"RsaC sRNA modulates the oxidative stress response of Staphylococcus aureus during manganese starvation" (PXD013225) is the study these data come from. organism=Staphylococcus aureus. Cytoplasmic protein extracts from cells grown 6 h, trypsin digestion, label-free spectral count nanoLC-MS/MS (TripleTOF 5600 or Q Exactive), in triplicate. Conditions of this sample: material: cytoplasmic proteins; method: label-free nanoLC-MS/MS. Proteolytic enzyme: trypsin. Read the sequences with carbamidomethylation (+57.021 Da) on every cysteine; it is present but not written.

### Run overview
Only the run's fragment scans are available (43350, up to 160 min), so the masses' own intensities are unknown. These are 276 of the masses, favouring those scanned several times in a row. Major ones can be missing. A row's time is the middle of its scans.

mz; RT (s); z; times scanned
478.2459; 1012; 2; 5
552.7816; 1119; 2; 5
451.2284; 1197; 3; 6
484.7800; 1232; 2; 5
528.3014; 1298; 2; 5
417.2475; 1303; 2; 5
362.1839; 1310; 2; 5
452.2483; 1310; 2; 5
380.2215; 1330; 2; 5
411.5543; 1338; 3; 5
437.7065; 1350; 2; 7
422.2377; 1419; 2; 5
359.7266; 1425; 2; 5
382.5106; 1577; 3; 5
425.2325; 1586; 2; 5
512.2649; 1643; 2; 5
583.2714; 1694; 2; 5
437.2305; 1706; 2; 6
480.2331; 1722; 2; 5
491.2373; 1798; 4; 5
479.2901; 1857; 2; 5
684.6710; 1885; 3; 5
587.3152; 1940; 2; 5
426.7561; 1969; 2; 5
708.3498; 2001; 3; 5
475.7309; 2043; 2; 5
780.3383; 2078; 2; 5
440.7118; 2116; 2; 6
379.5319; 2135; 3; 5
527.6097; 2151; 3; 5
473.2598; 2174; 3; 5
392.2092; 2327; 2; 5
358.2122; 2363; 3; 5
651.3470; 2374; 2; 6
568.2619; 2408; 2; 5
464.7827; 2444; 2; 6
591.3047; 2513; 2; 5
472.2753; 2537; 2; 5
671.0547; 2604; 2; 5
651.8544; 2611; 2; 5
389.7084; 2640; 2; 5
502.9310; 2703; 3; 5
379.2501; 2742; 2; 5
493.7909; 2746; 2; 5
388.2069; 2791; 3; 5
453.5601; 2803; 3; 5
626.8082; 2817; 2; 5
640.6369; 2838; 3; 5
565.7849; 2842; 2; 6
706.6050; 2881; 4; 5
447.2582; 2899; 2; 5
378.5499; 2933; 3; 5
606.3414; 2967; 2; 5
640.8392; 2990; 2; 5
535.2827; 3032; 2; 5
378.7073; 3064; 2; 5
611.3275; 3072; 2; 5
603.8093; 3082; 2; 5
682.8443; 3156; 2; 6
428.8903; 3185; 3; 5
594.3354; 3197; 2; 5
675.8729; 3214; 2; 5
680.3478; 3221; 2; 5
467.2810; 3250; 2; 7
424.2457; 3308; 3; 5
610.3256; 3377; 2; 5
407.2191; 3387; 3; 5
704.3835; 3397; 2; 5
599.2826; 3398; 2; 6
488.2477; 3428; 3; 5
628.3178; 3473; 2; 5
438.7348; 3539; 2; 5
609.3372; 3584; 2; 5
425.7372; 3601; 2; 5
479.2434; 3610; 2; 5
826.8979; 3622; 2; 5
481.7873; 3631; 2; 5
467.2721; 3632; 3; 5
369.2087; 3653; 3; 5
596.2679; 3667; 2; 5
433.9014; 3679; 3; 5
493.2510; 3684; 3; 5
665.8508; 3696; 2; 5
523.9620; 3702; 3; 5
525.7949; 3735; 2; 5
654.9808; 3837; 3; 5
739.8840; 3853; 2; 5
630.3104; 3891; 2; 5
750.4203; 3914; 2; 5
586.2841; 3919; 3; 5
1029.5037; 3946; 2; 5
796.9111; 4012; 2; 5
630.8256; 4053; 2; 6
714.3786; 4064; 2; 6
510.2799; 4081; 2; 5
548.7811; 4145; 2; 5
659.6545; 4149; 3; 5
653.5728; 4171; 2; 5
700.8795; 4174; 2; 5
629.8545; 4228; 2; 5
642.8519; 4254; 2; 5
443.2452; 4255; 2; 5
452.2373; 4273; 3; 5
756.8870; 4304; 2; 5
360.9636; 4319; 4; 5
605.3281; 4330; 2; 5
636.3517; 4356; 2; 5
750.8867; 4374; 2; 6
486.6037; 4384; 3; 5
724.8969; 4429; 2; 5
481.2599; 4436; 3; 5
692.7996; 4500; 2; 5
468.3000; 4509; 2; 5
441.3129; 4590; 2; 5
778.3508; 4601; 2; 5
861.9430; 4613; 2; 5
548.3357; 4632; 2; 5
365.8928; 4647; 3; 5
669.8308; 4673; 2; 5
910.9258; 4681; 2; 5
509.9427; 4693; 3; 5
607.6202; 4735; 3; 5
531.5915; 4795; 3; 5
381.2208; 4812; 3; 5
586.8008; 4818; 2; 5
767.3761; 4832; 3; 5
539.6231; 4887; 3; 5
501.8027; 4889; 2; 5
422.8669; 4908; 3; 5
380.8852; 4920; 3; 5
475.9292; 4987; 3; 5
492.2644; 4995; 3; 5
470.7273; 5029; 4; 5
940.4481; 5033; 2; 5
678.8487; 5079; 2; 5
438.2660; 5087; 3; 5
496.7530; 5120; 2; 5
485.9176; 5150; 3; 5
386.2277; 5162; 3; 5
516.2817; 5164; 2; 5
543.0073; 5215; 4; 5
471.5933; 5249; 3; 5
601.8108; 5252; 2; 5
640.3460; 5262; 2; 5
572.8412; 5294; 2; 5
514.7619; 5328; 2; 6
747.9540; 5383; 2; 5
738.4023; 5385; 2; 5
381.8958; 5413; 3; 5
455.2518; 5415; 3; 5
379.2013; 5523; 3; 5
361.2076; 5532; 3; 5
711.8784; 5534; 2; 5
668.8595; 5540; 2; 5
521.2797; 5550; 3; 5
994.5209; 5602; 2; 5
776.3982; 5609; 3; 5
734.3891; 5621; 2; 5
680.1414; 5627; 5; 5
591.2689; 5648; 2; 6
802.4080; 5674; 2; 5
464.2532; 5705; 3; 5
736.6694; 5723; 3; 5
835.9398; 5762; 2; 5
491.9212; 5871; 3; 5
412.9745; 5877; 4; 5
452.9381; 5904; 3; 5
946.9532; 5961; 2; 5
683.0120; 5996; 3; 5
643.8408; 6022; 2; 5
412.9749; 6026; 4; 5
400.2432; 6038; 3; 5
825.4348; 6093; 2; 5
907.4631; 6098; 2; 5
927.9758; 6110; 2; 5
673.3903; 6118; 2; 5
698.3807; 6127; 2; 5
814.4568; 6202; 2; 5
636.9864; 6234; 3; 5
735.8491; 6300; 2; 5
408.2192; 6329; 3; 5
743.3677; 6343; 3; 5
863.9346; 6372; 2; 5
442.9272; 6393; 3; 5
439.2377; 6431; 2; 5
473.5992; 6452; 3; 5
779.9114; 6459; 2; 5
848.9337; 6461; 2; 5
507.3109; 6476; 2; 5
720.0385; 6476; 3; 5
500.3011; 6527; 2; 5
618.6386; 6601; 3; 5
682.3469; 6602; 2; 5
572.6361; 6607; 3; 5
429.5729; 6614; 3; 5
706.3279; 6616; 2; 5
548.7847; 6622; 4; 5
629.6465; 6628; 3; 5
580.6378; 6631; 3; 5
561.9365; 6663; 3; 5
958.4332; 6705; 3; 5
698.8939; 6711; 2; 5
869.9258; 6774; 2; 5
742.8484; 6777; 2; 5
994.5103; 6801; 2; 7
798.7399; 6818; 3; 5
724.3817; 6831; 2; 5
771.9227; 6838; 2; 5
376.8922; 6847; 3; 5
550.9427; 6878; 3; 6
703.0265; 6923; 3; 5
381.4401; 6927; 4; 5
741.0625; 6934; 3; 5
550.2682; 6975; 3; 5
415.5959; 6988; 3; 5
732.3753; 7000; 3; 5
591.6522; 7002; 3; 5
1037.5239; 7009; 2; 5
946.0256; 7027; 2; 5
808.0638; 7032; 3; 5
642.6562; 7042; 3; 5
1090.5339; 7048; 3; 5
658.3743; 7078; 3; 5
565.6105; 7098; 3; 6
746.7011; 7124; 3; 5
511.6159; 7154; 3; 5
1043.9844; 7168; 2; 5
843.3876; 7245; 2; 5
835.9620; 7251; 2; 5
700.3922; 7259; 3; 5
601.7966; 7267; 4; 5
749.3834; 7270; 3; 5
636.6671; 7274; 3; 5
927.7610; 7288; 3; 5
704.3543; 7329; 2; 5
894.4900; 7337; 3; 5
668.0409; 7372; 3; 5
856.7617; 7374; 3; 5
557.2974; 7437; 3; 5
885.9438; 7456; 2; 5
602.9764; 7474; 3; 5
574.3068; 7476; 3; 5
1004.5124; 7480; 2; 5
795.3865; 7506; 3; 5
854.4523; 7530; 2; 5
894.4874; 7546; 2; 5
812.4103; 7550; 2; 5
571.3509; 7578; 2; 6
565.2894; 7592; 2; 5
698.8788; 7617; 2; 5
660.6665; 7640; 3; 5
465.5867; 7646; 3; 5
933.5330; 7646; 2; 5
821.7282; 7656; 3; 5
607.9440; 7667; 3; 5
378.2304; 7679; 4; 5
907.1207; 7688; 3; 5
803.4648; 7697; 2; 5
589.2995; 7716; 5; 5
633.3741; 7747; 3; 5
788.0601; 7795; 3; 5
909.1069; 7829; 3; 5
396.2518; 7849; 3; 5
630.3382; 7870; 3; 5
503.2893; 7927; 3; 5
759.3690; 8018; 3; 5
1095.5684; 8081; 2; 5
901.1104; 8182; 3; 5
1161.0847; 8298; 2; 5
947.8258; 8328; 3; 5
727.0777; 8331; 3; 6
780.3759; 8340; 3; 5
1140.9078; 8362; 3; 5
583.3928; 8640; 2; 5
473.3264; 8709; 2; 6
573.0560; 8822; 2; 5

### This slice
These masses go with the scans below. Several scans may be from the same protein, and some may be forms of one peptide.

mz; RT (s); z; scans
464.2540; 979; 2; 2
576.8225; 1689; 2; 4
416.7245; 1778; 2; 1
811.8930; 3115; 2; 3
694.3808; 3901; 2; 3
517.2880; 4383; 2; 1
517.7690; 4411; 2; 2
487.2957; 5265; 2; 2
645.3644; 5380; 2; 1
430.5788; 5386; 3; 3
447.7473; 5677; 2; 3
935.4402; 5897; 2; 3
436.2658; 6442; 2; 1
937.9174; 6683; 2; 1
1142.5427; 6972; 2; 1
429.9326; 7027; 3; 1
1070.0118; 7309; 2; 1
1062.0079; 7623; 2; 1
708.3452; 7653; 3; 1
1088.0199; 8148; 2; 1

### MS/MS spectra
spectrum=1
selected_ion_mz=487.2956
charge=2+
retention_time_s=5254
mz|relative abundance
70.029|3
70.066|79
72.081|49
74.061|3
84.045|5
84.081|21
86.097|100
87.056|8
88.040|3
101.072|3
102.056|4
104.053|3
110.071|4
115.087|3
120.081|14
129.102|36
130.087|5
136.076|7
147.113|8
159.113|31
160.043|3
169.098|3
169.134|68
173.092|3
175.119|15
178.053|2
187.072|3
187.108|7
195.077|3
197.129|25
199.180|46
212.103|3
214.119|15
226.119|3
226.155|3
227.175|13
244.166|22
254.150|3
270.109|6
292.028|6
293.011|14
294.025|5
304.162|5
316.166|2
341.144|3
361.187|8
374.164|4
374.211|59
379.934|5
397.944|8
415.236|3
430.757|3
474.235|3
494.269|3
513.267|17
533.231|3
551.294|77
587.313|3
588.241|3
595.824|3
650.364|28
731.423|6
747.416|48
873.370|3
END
Best match: LLPVGGYVR
Conf.: 99%
Close rivals: none
Protein: Putative zinc metalloprotease SAV1262 (SAV1262, P63332)
Peak annotations: 70.07 -> imm. P, 72.08 -> imm. V, 86.10 -> imm. L/I, 136.08 -> imm. Y, 169.13 -> internal-PV-CO, 175.12 -> y1+, 197.13 -> internal-PV, 199.18 -> a2+, 214.12 -> internal-VGG, 227.18 -> b2+, 254.15 -> internal-PVG, 374.21 -> y7++, 430.76 -> y8++, 474.24 -> internal-PVGGY, 494.27 -> y4+, 551.29 -> y5+, 650.36 -> y6+, 747.42 -> y7+

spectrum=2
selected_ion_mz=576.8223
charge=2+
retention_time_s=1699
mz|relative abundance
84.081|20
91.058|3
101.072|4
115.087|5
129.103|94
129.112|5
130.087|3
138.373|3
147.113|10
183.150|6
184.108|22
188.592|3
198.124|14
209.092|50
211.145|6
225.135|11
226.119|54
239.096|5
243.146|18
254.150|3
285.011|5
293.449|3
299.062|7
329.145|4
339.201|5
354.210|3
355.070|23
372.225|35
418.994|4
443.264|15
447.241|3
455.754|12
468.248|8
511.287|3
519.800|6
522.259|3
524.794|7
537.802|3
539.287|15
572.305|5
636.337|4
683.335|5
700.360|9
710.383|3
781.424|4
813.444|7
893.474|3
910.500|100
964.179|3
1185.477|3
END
Best match: NKPLQEAPQK
Conf.: 99%
Close rivals: none
Protein: Peptidase, M16 family (NCTC7972_00667, A0A8G2HZ14)
Peak annotations: 84.08 -> imm. K-NH3, 101.07 -> imm. Q, 129.10 -> y1-H2O+, 130.09 -> y1-NH3+, 147.11 -> y1+, 183.15 -> internal-PL-CO, 211.15 -> internal-PL, 225.14 -> b2-H2O+, 226.12 -> b2-NH3+, 243.15 -> b2+, 329.15 -> internal-QEA, 339.20 -> internal-PLQ, 372.23 -> y3+, 443.26 -> y4+, 447.24 -> y8-NH3++, 455.75 -> y8++, 468.25 -> internal-PLQE, 511.29 -> y9-NH3++, 519.80 -> y9++, 539.29 -> internal-PLQEA, 572.31 -> y5+, 636.34 -> internal-PLQEAP, 683.34 -> y6-NH3+, 700.36 -> y6+, 710.38 -> b6+, 781.42 -> b7+, 813.44 -> y7+, 893.47 -> y8-NH3+, 910.50 -> y8+

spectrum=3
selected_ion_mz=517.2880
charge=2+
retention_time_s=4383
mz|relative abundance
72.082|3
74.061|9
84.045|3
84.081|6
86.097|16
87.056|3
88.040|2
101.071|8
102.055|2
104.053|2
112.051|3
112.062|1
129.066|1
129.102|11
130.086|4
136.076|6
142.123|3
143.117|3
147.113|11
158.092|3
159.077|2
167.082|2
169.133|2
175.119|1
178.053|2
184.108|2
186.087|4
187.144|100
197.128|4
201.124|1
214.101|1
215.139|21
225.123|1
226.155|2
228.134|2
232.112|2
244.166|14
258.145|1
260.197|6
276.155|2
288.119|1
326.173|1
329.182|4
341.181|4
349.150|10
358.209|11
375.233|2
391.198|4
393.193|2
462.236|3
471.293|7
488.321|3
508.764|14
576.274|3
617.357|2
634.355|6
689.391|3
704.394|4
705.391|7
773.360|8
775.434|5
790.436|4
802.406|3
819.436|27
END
Best match: TINAYLNPK
Conf.: 99%
Close rivals: none
Protein: Sex pheromone staph-cAM373 (camS, Q8L313)
Peak annotations: 74.06 -> a1+, 84.08 -> imm. K-NH3, 86.10 -> imm. L/I, 87.06 -> imm. N, 129.10 -> y1-H2O+, 130.09 -> y1-NH3+, 136.08 -> imm. Y, 147.11 -> y1+, 158.09 -> internal-NA-CO, 186.09 -> internal-NA, 187.14 -> a2+, 197.13 -> b2-H2O+, 215.14 -> b2+, 226.16 -> y2-H2O+, 228.13 -> internal-IN, 244.17 -> y2+, 329.18 -> b3+, 341.18 -> y3-NH3+, 349.15 -> internal-NAY, 358.21 -> y3+, 391.20 -> internal-YLN, 462.24 -> internal-INAY, 471.29 -> y4+, 634.36 -> y5+, 705.39 -> y6+, 802.41 -> y7-NH3+, 819.44 -> y7+
Likely also present: QMASEILSR/2 at m/z 517.77, with 175.12 -> y1+, 375.23 -> y3+, 488.32 -> y4+, 704.39 -> y6+, 775.43 -> y7+

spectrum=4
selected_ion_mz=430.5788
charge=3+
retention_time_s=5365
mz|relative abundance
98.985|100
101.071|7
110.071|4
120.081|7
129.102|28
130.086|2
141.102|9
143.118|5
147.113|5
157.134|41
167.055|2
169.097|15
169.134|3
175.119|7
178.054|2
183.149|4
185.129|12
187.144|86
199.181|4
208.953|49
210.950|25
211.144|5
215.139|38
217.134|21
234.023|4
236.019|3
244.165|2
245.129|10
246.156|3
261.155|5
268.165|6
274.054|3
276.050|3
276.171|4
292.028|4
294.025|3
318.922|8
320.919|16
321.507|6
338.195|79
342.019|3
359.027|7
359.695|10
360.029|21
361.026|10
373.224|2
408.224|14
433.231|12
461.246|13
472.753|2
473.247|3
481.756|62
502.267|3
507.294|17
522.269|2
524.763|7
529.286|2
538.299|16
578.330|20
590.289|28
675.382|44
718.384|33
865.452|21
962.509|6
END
Best match: TLLPFKESQAR
Conf.: 95%
Close rivals: none
Protein: Sex pheromone staph-cAM373 (camS, Q8L313)
Peak annotations: 101.07 -> imm. Q, 120.08 -> imm. F, 175.12 -> y1+, 187.14 -> a2+, 215.14 -> b2+, 246.16 -> y2+, 321.51 -> y8+++, 359.70 -> y6++, 373.22 -> internal-PFK, 433.23 -> y7++, 461.25 -> y4+, 472.75 -> y8-H2O++, 473.25 -> y8-NH3++, 481.76 -> y8++, 502.27 -> internal-PFKE, 538.30 -> y9++, 590.29 -> y5+, 718.38 -> y6+, 865.45 -> y7+, 962.51 -> y8+

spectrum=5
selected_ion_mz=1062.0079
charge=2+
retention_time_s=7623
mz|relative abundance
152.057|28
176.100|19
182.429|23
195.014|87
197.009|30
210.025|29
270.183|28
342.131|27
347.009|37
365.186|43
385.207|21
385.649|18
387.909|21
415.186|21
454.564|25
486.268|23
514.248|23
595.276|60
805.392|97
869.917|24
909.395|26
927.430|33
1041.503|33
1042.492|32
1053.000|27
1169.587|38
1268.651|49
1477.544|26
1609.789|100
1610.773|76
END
Best match: GLVDEPEDVKEAFVTESMK
Conf.: 90%
Close rivals: none
Protein: Peptidase, M16 family (NCTC7972_00667, A0A8G2HZ14)
Peak annotations: 270.18 -> b3+, 342.13 -> internal-DEP, 365.19 -> y3+, 385.21 -> b4+, 514.25 -> b5+, 595.28 -> y5+, 805.39 -> y14++, 869.92 -> y15++, 927.43 -> y16++, 1041.50 -> y9+, 1053.00 -> precursor-H2O++, 1169.59 -> y10+, 1268.65 -> y11+, 1609.79 -> y14+

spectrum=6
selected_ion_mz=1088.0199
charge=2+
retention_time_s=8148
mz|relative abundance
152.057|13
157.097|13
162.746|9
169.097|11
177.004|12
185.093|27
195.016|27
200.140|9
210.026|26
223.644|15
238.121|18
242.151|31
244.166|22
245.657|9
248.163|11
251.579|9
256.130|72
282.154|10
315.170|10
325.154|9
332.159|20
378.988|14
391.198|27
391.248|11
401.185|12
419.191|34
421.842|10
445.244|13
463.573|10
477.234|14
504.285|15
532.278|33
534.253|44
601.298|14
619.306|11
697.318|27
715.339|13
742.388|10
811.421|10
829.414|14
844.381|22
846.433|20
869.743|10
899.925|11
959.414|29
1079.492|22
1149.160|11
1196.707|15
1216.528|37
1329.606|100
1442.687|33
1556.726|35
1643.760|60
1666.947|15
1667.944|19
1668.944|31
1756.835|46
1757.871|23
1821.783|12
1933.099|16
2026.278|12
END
Best match: SPAYLSNILEQDFYGGGDTK
Conf.: 99%
Close rivals: none
Protein: Sex pheromone staph-cAM373 (camS, Q8L313)
Peak annotations: 157.10 -> a2+, 169.10 -> internal-PA, 185.09 -> b2+, 238.12 -> b3-H2O+, 248.16 -> y2+, 256.13 -> b3+, 315.17 -> internal-LSN, 332.16 -> internal-PAY, 391.20 -> a4+, 401.19 -> b4-H2O+, 419.19 -> b4+, 445.24 -> internal-PAYL, 477.23 -> y5+, 504.29 -> a5+, 532.28 -> b5+, 534.25 -> y6+, 601.30 -> b6-H2O+, 619.31 -> b6+, 697.32 -> y7+, 715.34 -> b7-H2O+, 829.41 -> b8-NH3+, 844.38 -> y8+, 846.43 -> b8+, 959.41 -> y9+, 1079.49 -> precursor-NH3++, 1216.53 -> y11+, 1329.61 -> y12+, 1442.69 -> y13+, 1556.73 -> y14+, 1643.76 -> y15+, 1756.84 -> y16+

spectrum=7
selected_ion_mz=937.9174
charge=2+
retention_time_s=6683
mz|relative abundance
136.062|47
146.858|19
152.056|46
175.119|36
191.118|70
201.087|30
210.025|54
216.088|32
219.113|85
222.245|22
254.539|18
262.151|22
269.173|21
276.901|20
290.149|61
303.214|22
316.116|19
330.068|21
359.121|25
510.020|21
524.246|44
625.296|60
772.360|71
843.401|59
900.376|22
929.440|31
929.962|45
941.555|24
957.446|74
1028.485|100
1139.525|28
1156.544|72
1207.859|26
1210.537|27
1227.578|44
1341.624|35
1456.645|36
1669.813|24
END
Best match: AFAEDNAQANAFTSFDR
Conf.: 99%
Close rivals: none
Protein: Peptidase, M16 family (NCTC7972_00667, A0A8G2HZ14)
Peak annotations: 175.12 -> y1+, 191.12 -> a2+, 201.09 -> internal-AE, 219.11 -> b2+, 290.15 -> b3+, 316.12 -> internal-AED, 359.12 -> internal-EDN, 524.25 -> y4+, 625.30 -> y5+, 772.36 -> y6+, 843.40 -> y7+, 900.38 -> b9-H2O+, 957.45 -> y8+, 1028.49 -> y9+, 1139.53 -> y10-NH3+, 1156.54 -> y10+, 1210.54 -> y11-NH3+, 1227.58 -> y11+, 1341.62 -> y12+, 1456.65 -> y13+

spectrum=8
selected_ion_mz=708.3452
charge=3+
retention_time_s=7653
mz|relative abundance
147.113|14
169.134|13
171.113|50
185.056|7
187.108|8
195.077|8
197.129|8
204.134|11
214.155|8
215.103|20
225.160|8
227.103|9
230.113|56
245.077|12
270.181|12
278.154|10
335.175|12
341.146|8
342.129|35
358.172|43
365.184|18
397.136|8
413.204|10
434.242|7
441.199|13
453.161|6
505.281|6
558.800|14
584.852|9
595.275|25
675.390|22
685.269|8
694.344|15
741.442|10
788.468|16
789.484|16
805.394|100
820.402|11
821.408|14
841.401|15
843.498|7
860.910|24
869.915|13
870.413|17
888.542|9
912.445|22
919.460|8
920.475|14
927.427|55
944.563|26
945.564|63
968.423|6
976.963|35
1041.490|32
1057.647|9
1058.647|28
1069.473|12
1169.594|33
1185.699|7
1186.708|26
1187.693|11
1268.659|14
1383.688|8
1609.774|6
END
The same neutral mass as scan 5, in a different charge state. The peaks in common include that scan's y5+, y9+, y10+, y11+, y14+, y14++, y15++ and y16++.
Best match: GLVDEPEDVKEAFVTESMK
Conf.: 99%
Close rivals: none
Protein: Peptidase, M16 family (NCTC7972_00667, A0A8G2HZ14)
Peak annotations: 147.11 -> y1+, 171.11 -> b2+, 187.11 -> internal-VD-CO, 215.10 -> internal-VD, 227.10 -> internal-EP, 245.08 -> internal-DE, 270.18 -> b3+, 278.15 -> y2+, 342.13 -> internal-DEP, 365.18 -> y3+, 441.20 -> internal-VDEP, 595.28 -> y5+, 694.34 -> y6+, 805.39 -> y14++, 860.91 -> y15-H2O++, 869.92 -> y15++, 870.41 -> y15++ isotope, 912.45 -> y8+, 927.43 -> y16++, 976.96 -> y17++, 1041.49 -> y9+, 1169.59 -> y10+, 1268.66 -> y11+, 1383.69 -> y12+, 1609.77 -> y14+
Likely also present: TQQIGVIGLAVMGK/2 at m/z 707.91, with 204.13 -> y2+, 230.11 -> b2+, 335.18 -> y3+, 358.17 -> b3+, 434.24 -> y4+, 505.28 -> y5+, 675.39 -> y7+, 788.47 -> y8+, 944.56 -> y10+, 1057.65 -> y11+, 1185.70 -> y12+

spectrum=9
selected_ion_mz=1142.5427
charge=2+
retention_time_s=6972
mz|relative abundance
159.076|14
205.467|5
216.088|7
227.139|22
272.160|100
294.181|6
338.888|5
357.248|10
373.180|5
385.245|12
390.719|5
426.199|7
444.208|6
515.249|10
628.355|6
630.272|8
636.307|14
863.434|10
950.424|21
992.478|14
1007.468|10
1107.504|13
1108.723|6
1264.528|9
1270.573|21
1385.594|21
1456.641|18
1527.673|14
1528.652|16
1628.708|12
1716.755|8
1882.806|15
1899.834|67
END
Best match: SALLPSSTAADYDENLNNNFK
Conf.: 99%
Close rivals: none
Protein: Sex pheromone staph-cAM373 (camS, Q8L313)
Peak annotations: 159.08 -> b2+, 272.16 -> b3+, 294.18 -> y2+, 357.25 -> a4+, 385.25 -> b4+, 444.21 -> internal-PSSTA, 515.25 -> internal-PSSTAA, 636.31 -> y5+, 863.43 -> y7+, 950.42 -> y17++, 992.48 -> y8+, 1107.50 -> y9+, 1270.57 -> y10+, 1385.59 -> y11+, 1456.64 -> y12+, 1527.67 -> y13+, 1628.71 -> y14+, 1882.81 -> y17-NH3+, 1899.83 -> y17+

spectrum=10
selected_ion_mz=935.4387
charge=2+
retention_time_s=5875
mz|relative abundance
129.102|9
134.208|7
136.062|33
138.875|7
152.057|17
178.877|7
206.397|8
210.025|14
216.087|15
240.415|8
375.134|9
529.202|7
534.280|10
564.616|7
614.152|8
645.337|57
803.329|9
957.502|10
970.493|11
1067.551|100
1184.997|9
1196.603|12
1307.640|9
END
Best match: MAGDGLEEPPVEPGMNVK
Conf.: 90%
Close rivals: none
Protein: Putative zinc metalloprotease SAV1262 (SAV1262, P63332)
Peak annotations: 129.10 -> y1-H2O+, 375.13 -> b4+, 534.28 -> y10++, 645.34 -> y6+, 803.33 -> b8+, 970.49 -> y9+, 1067.55 -> y10+, 1196.60 -> y11+, 1307.64 -> y12-H2O+

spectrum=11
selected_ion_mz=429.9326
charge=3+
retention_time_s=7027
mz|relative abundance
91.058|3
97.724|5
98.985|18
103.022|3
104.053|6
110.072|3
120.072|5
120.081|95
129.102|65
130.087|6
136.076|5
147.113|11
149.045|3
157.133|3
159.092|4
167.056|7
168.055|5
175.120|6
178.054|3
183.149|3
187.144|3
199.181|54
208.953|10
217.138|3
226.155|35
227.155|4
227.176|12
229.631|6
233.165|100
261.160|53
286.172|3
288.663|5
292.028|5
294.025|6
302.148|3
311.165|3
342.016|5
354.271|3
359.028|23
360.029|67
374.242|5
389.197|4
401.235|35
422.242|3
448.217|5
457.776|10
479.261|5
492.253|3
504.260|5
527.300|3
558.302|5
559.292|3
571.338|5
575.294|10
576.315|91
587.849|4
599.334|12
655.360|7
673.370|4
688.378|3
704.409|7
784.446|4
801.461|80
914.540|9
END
Best match: LFIIPKPGFQK
Conf.: 99%
Close rivals: none
Protein: Peptidase, M16 family (NCTC7972_00667, A0A8G2HZ14)
Peak annotations: 120.08 -> imm. F, 129.10 -> y1-H2O+, 130.09 -> y1-NH3+, 147.11 -> y1+, 199.18 -> internal-II-CO, 226.16 -> internal-PK, 227.18 -> internal-II, 233.17 -> a2+, 261.16 -> b2+, 288.66 -> y5++, 302.15 -> internal-PGF, 374.24 -> b3+, 401.24 -> y7++, 422.24 -> y3+, 457.78 -> y8++, 479.26 -> y4+, 527.30 -> internal-PKPGF, 559.29 -> y5-NH3+, 571.34 -> b10++, 576.32 -> y5+, 587.85 -> y10++, 655.36 -> internal-PKPGFQ, 704.41 -> y6+, 801.46 -> y7+, 914.54 -> y8+

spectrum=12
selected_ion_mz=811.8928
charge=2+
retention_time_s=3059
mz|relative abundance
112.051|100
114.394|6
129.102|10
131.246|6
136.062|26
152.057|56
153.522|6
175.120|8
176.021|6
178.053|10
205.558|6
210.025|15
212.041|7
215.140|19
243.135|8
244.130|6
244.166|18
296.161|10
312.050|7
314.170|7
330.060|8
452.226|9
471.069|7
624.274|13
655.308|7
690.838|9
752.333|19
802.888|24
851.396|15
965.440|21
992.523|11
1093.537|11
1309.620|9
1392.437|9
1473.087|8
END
Best match: EIATDKNVQGDNYR
Conf.: 99%
Close rivals: none
Protein: Sex pheromone staph-cAM373 (camS, Q8L313)
Peak annotations: 175.12 -> y1+, 215.14 -> a2+, 243.14 -> b2+, 296.16 -> b3-H2O+, 314.17 -> b3+, 452.23 -> y3+, 624.27 -> y5+, 655.31 -> y11++, 690.84 -> y12++, 752.33 -> y6+, 802.89 -> precursor-H2O++, 851.40 -> y7+, 965.44 -> y8+, 1093.54 -> y9+, 1309.62 -> y11+

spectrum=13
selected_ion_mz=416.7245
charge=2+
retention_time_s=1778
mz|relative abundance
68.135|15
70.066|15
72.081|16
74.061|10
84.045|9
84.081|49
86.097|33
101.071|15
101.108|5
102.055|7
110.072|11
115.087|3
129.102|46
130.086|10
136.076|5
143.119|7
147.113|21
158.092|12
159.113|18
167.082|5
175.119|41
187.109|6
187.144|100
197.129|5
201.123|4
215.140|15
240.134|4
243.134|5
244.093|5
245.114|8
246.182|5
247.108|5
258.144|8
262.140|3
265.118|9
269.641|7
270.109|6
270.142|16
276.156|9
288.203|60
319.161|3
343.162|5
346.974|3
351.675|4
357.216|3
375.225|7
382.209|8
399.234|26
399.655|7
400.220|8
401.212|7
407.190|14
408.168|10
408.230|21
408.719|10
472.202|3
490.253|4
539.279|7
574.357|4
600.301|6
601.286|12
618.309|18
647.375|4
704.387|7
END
Best match: TIQDVEK
Conf.: 95%
Close rivals: none
Protein: Uroporphyrinogen decarboxylase (hemE, P67419)
Peak annotations: 72.08 -> imm. V, 74.06 -> a1+, 84.05 -> imm. E-H2O, 84.08 -> imm. K-NH3, 86.10 -> imm. L/I, 101.07 -> imm. Q, 101.11 -> imm. K, 102.06 -> imm. E, 129.10 -> y1-H2O+, 130.09 -> y1-NH3+, 147.11 -> y1+, 187.14 -> a2+, 197.13 -> b2-H2O+, 215.14 -> b2+, 258.14 -> y2-H2O+, 276.16 -> y2+, 343.16 -> internal-QDV, 357.22 -> y3-H2O+, 375.23 -> y3+, 472.20 -> internal-QDVE, 490.25 -> y4+, 539.28 -> b5-H2O+, 600.30 -> y5-H2O+, 601.29 -> y5-NH3+, 618.31 -> y5+

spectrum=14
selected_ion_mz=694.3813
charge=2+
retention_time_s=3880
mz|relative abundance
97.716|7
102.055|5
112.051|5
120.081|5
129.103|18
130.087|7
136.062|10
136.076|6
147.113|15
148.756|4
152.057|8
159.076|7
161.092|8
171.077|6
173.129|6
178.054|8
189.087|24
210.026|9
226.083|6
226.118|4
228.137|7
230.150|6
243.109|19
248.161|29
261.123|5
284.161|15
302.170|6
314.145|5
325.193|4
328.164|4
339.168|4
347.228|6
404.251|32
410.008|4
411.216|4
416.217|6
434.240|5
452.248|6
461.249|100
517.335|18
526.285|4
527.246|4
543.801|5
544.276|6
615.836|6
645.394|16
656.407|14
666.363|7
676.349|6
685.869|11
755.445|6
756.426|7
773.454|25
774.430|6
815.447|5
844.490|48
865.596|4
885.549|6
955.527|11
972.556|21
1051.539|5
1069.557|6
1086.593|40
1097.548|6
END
Best match: TSINQAQQLGVTK
Conf.: 99%
Close rivals: none
Protein: Uroporphyrinogen decarboxylase (hemE, P67419)
Peak annotations: 129.10 -> y1-H2O+, 130.09 -> y1-NH3+, 147.11 -> y1+, 161.09 -> a2+, 171.08 -> b2-H2O+, 189.09 -> b2+, 228.14 -> internal-IN, 230.15 -> y2-H2O+, 243.11 -> internal-NQ, 248.16 -> y2+, 284.16 -> b3-H2O+, 302.17 -> b3+, 314.15 -> internal-NQA, 328.16 -> internal-QAQ, 347.23 -> y3+, 404.25 -> y4+, 416.22 -> b4+, 517.34 -> y5+, 527.25 -> b5-NH3+, 543.80 -> y10++, 544.28 -> b5+, 645.39 -> y6+, 685.87 -> precursor-NH3++, 755.45 -> y7-H2O+, 756.43 -> y7-NH3+, 773.45 -> y7+, 844.49 -> y8+, 955.53 -> y9-NH3+, 972.56 -> y9+, 1069.56 -> y10-NH3+, 1086.59 -> y10+

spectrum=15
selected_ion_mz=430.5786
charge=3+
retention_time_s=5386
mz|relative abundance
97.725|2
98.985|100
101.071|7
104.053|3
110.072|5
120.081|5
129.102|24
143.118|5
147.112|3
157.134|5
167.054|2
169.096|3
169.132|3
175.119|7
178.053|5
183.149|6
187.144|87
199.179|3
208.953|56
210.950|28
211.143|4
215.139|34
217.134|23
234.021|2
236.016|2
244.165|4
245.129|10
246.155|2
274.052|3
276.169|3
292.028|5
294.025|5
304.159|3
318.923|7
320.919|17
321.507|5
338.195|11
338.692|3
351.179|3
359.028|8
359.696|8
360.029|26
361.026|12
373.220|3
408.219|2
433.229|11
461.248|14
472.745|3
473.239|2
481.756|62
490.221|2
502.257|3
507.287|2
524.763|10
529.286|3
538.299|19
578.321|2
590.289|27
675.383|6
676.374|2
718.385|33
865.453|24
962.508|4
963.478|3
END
The same precursor as scan 4 and at about the same time. Recurring here: that scan's y6+, y6++, y7+, y7++, y8+, y8++, y8+++ and y9++.
Best match: TLLPFKESQAR
Conf.: 95%
Close rivals: none
Protein: Sex pheromone staph-cAM373 (camS, Q8L313)
Peak annotations: 101.07 -> imm. Q, 120.08 -> imm. F, 175.12 -> y1+, 183.15 -> internal-LP-CO, 187.14 -> a2+, 211.14 -> internal-LP, 215.14 -> b2+, 217.13 -> internal-PF-CO, 245.13 -> internal-PF, 246.16 -> y2+, 276.17 -> internal-FK, 321.51 -> y8+++, 351.18 -> y6-NH3++, 359.70 -> y6++, 433.23 -> y7++, 461.25 -> y4+, 473.24 -> y8-NH3++, 481.76 -> y8++, 538.30 -> y9++, 590.29 -> y5+, 718.39 -> y6+, 865.45 -> y7+, 962.51 -> y8+

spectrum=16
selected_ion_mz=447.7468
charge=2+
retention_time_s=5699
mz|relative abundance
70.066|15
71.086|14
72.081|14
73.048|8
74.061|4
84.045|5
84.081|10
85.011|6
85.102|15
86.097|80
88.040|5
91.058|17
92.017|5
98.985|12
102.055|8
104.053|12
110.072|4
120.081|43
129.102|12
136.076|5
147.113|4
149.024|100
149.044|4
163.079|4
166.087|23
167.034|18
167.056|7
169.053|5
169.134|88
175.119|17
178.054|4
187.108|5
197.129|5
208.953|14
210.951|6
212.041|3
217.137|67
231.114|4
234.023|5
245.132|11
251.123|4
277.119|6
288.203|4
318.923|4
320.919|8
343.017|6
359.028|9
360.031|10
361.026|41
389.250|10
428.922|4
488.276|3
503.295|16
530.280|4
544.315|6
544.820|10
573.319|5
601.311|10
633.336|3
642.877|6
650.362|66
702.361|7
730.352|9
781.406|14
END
Best match: LMFNTLR
Conf.: 99%
Close rivals: none
Protein: Peptidase, M16 family (NCTC7972_00667, A0A8G2HZ14)
Peak annotations: 74.06 -> imm. T, 86.10 -> imm. L/I, 104.05 -> imm. M, 120.08 -> imm. F, 175.12 -> y1+, 217.14 -> a2+, 245.13 -> b2+, 288.20 -> y2+, 389.25 -> y3+, 503.30 -> y4+, 633.34 -> y5-NH3+, 650.36 -> y5+, 702.36 -> b6-H2O+, 781.41 -> y6+

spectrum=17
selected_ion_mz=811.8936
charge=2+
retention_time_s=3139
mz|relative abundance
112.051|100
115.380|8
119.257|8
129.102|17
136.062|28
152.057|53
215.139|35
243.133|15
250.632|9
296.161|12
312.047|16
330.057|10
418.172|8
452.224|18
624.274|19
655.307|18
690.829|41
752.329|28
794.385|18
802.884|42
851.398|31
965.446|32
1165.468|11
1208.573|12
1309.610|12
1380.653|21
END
Same precursor as scan 12. Recurring here: that scan's y3+, y5+, y6+, y7+, y8+, y11+, y11++ and y12++.
Best match: EIATDKNVQGDNYR
Conf.: 99%
Close rivals: none
Protein: Sex pheromone staph-cAM373 (camS, Q8L313)
Peak annotations: 215.14 -> a2+, 243.13 -> b2+, 296.16 -> b3-H2O+, 452.22 -> y3+, 624.27 -> y5+, 655.31 -> y11++, 690.83 -> y12++, 752.33 -> y6+, 802.88 -> precursor-H2O++, 851.40 -> y7+, 965.45 -> y8+, 1208.57 -> y10+, 1309.61 -> y11+, 1380.65 -> y12+

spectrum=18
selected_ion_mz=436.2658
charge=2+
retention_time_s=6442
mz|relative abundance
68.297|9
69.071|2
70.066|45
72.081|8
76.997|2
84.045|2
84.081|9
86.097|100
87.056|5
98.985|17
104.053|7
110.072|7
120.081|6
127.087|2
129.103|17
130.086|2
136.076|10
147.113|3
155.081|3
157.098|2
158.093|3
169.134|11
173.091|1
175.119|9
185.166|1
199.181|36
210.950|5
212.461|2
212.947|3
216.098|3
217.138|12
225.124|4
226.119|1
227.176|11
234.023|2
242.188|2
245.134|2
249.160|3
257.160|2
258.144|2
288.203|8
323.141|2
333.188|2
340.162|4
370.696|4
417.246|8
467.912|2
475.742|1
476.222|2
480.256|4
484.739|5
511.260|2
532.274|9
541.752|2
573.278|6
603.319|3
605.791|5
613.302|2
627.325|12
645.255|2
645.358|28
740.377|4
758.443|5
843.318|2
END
Best match: LLLDELR
Conf.: 95%
Close rivals: none
Protein: Peptidase, M16 family (NCTC7972_00667, A0A8G2HZ14)
Peak annotations: 84.05 -> imm. E-H2O, 86.10 -> imm. L/I, 158.09 -> y1-NH3+, 175.12 -> y1+, 199.18 -> a2+, 227.18 -> b2+, 288.20 -> y2+, 417.25 -> y3+, 532.27 -> y4+, 645.36 -> y5+, 758.44 -> y6+

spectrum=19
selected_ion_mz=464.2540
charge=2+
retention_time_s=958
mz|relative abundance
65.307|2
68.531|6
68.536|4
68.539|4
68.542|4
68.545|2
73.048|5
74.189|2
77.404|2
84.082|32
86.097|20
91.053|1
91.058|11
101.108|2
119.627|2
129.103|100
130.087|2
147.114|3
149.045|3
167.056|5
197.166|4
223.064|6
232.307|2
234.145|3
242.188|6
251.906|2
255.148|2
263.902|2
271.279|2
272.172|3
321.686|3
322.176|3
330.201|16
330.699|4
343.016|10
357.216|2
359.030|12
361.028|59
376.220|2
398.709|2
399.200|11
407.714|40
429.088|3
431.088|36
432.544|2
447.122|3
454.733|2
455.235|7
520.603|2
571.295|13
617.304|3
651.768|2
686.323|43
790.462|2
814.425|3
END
Best match: IKDGNQPR
Conf.: 98%
Close rivals: none
Protein: Sex pheromone staph-cAM373 (camS, Q8L313)
Peak annotations: 84.08 -> imm. K-NH3, 86.10 -> imm. L/I, 101.11 -> imm. K, 242.19 -> b2+, 255.15 -> y2-NH3+, 272.17 -> y2+, 357.22 -> b3+, 398.71 -> y7-H2O++, 399.20 -> y7-NH3++, 407.71 -> y7++, 571.30 -> y5+, 686.32 -> y6+, 814.43 -> y7+

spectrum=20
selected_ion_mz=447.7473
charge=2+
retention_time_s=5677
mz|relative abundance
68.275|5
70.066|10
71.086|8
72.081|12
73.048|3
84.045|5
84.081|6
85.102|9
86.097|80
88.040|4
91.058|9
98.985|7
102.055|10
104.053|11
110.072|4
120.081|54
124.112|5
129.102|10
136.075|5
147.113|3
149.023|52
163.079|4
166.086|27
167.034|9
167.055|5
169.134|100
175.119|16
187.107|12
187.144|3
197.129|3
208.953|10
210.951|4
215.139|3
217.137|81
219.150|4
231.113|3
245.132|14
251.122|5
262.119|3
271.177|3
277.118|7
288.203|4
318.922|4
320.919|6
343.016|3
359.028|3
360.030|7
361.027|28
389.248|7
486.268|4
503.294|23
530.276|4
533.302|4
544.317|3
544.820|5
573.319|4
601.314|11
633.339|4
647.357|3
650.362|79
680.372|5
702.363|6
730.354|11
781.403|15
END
Same precursor as scan 16 and at about the same time. Recurring here: scan 16's b2+, y1+, y2+, y3+, y4+, y5+ and y6+.
Best match: LMFNTLR
Conf.: 99%
Close rivals: none
Protein: Peptidase, M16 family (NCTC7972_00667, A0A8G2HZ14)
Peak annotations: 86.10 -> imm. L/I, 104.05 -> imm. M, 120.08 -> imm. F, 175.12 -> y1+, 187.14 -> internal-TL-CO, 197.13 -> internal-TL-H2O, 215.14 -> internal-TL, 217.14 -> a2+, 245.13 -> b2+, 262.12 -> internal-FN, 271.18 -> y2-NH3+, 288.20 -> y2+, 389.25 -> y3+, 486.27 -> y4-NH3+, 503.29 -> y4+, 633.34 -> y5-NH3+, 650.36 -> y5+, 702.36 -> b6-H2O+, 781.40 -> y6+

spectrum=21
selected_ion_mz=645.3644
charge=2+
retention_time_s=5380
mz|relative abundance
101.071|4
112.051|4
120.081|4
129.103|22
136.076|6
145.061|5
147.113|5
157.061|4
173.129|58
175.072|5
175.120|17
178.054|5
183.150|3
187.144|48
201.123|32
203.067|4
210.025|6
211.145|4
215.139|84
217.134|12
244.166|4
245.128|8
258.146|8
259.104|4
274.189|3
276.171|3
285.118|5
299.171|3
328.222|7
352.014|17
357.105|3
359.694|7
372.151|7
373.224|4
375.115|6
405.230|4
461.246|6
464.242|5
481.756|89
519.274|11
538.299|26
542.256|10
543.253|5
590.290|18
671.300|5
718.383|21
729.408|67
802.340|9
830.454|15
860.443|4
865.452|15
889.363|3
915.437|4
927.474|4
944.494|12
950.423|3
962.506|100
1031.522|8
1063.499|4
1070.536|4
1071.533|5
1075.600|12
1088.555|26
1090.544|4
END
The same neutral mass as scan 15, in a different charge state and at about the same time. Shared peaks include scan 15's y4+, y5+, y6+, y6++, y7+, y8+, y8++ and y9++.
Best match: TLLPFKESQAR
Conf.: 95%
Close rivals: none
Protein: Sex pheromone staph-cAM373 (camS, Q8L313)
Peak annotations: 101.07 -> imm. Q, 120.08 -> imm. F, 175.12 -> y1+, 183.15 -> internal-LP-CO, 187.14 -> a2+, 211.15 -> internal-LP, 215.14 -> b2+, 217.13 -> internal-PF-CO, 245.13 -> internal-PF, 276.17 -> internal-FK, 328.22 -> b3+, 359.69 -> y6++, 373.22 -> internal-PFK, 461.25 -> y4+, 481.76 -> y8++, 538.30 -> y9++, 590.29 -> y5+, 718.38 -> y6+, 865.45 -> y7+, 944.49 -> y8-H2O+, 962.51 -> y8+
Likely also present: SLGSNTPINMVR/2 at m/z 644.84, with 201.12 -> b2+, 258.15 -> b3+, 274.19 -> y2+, 405.23 -> y3+, 519.27 -> y4+, 729.41 -> y6+, 830.45 -> y7+, 1088.56 -> y10+

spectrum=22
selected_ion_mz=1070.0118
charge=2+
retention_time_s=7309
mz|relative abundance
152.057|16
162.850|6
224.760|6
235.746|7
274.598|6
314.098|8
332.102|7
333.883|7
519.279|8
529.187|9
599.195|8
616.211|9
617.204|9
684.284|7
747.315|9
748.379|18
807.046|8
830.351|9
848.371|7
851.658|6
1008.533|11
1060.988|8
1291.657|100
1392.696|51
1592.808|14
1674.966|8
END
Best match: QSSEDSITPGEFITQATAEK
Conf.: 90%
Close rivals: none
Protein: Sex pheromone staph-cAM373 (camS, Q8L313)
Peak annotations: 519.28 -> y5+, 529.19 -> b5-H2O+, 616.21 -> b6-H2O+, 617.20 -> b6-NH3+, 747.32 -> b7+, 748.38 -> y7+, 830.35 -> b8-H2O+, 848.37 -> b8+, 1008.53 -> y9+, 1060.99 -> precursor-H2O++, 1291.66 -> y12+, 1392.70 -> y13+, 1592.81 -> y15+

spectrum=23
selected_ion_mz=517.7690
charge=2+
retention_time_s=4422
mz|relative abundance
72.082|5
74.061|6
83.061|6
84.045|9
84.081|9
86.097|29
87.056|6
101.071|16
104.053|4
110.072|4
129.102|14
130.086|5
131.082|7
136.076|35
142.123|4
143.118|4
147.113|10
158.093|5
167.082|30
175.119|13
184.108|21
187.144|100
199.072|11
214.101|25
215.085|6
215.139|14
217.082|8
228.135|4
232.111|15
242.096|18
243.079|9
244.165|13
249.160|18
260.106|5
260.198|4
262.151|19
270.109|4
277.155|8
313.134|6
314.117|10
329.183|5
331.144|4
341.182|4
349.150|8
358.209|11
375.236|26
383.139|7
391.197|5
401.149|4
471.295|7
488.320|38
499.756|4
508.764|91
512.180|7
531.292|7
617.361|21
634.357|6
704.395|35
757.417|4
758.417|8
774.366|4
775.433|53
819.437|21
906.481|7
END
Best match: QMASEILSR
Conf.: 99%
Close rivals: none
Protein: Sex pheromone staph-cAM373 (camS, Q8L313)
Peak annotations: 84.05 -> imm. E-H2O, 86.10 -> imm. L/I, 101.07 -> a1+, 104.05 -> imm. M, 158.09 -> y1-NH3+, 175.12 -> y1+, 199.07 -> internal-SE-H2O, 217.08 -> internal-SE, 232.11 -> a2+, 242.10 -> b2-H2O+, 243.08 -> b2-NH3+, 260.11 -> b2+, 262.15 -> y2+, 313.13 -> b3-H2O+, 314.12 -> b3-NH3+, 331.14 -> b3+, 358.21 -> y3-NH3+, 375.24 -> y3+, 401.15 -> b4-NH3+, 471.30 -> y4-NH3+, 488.32 -> y4+, 508.76 -> precursor-H2O++, 617.36 -> y5+, 704.40 -> y6+, 757.42 -> y7-H2O+, 775.43 -> y7+, 906.48 -> y8+

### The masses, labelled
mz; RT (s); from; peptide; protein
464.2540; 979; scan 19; IKDGNQPR; camS
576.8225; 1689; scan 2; NKPLQEAPQK; Peptidase, M16 family (A0A8G2HZ14)
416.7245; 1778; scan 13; TIQDVEK; hemE
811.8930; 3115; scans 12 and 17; EIATDKNVQGDNYR; camS
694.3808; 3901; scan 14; TSINQAQQLGVTK; hemE
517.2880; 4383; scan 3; TINAYLNPK; camS
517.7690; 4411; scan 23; QMASEILSR; camS
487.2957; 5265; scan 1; LLPVGGYVR; SAV1262
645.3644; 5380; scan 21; TLLPFKESQAR; camS
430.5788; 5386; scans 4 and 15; TLLPFKESQAR; camS
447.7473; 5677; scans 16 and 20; LMFNTLR; Peptidase, M16 family (A0A8G2HZ14)
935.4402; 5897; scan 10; MAGDGLEEPPVEPGMNVK; SAV1262
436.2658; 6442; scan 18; LLLDELR; Peptidase, M16 family (A0A8G2HZ14)
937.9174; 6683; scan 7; AFAEDNAQANAFTSFDR; Peptidase, M16 family (A0A8G2HZ14)
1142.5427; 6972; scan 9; SALLPSSTAADYDENLNNNFK; camS
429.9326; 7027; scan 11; LFIIPKPGFQK; Peptidase, M16 family (A0A8G2HZ14)
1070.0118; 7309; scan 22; QSSEDSITPGEFITQATAEK; camS
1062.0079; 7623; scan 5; GLVDEPEDVKEAFVTESMK; Peptidase, M16 family (A0A8G2HZ14)
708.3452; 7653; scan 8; GLVDEPEDVKEAFVTESMK; Peptidase, M16 family (A0A8G2HZ14)
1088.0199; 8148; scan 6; SPAYLSNILEQDFYGGGDTK; camS

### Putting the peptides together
- Scans 1 and 10: 2 peptides of Putative zinc metalloprotease SAV1262 (SAV1262, P63332). These scans cover residues 61-87 of its 428 residues.
- Scans 2, 5, 7, 8, 11, 16, 18 and 20: 6 peptides of Peptidase, M16 family (NCTC7972_00667, A0A8G2HZ14). These scans cover residues 24-34, 85-101, 155-161, 236-254, 266-275 and 339-345 of its 429 residues.
- Scans 3, 4, 6, 9, 12, 15, 17, 19, 21, 22 and 23: 8 peptides of Sex pheromone staph-cAM373 (camS, Q8L313). These scans cover residues 44-68, 113-121, 163-182, 225-233, 252-271, 286-306 and 375-382 of its 401 residues.
- Scans 13 and 14: 2 peptides of Uroporphyrinogen decarboxylase (hemE, P67419). These scans cover residues 104-110 and 268-280 of its 345 residues.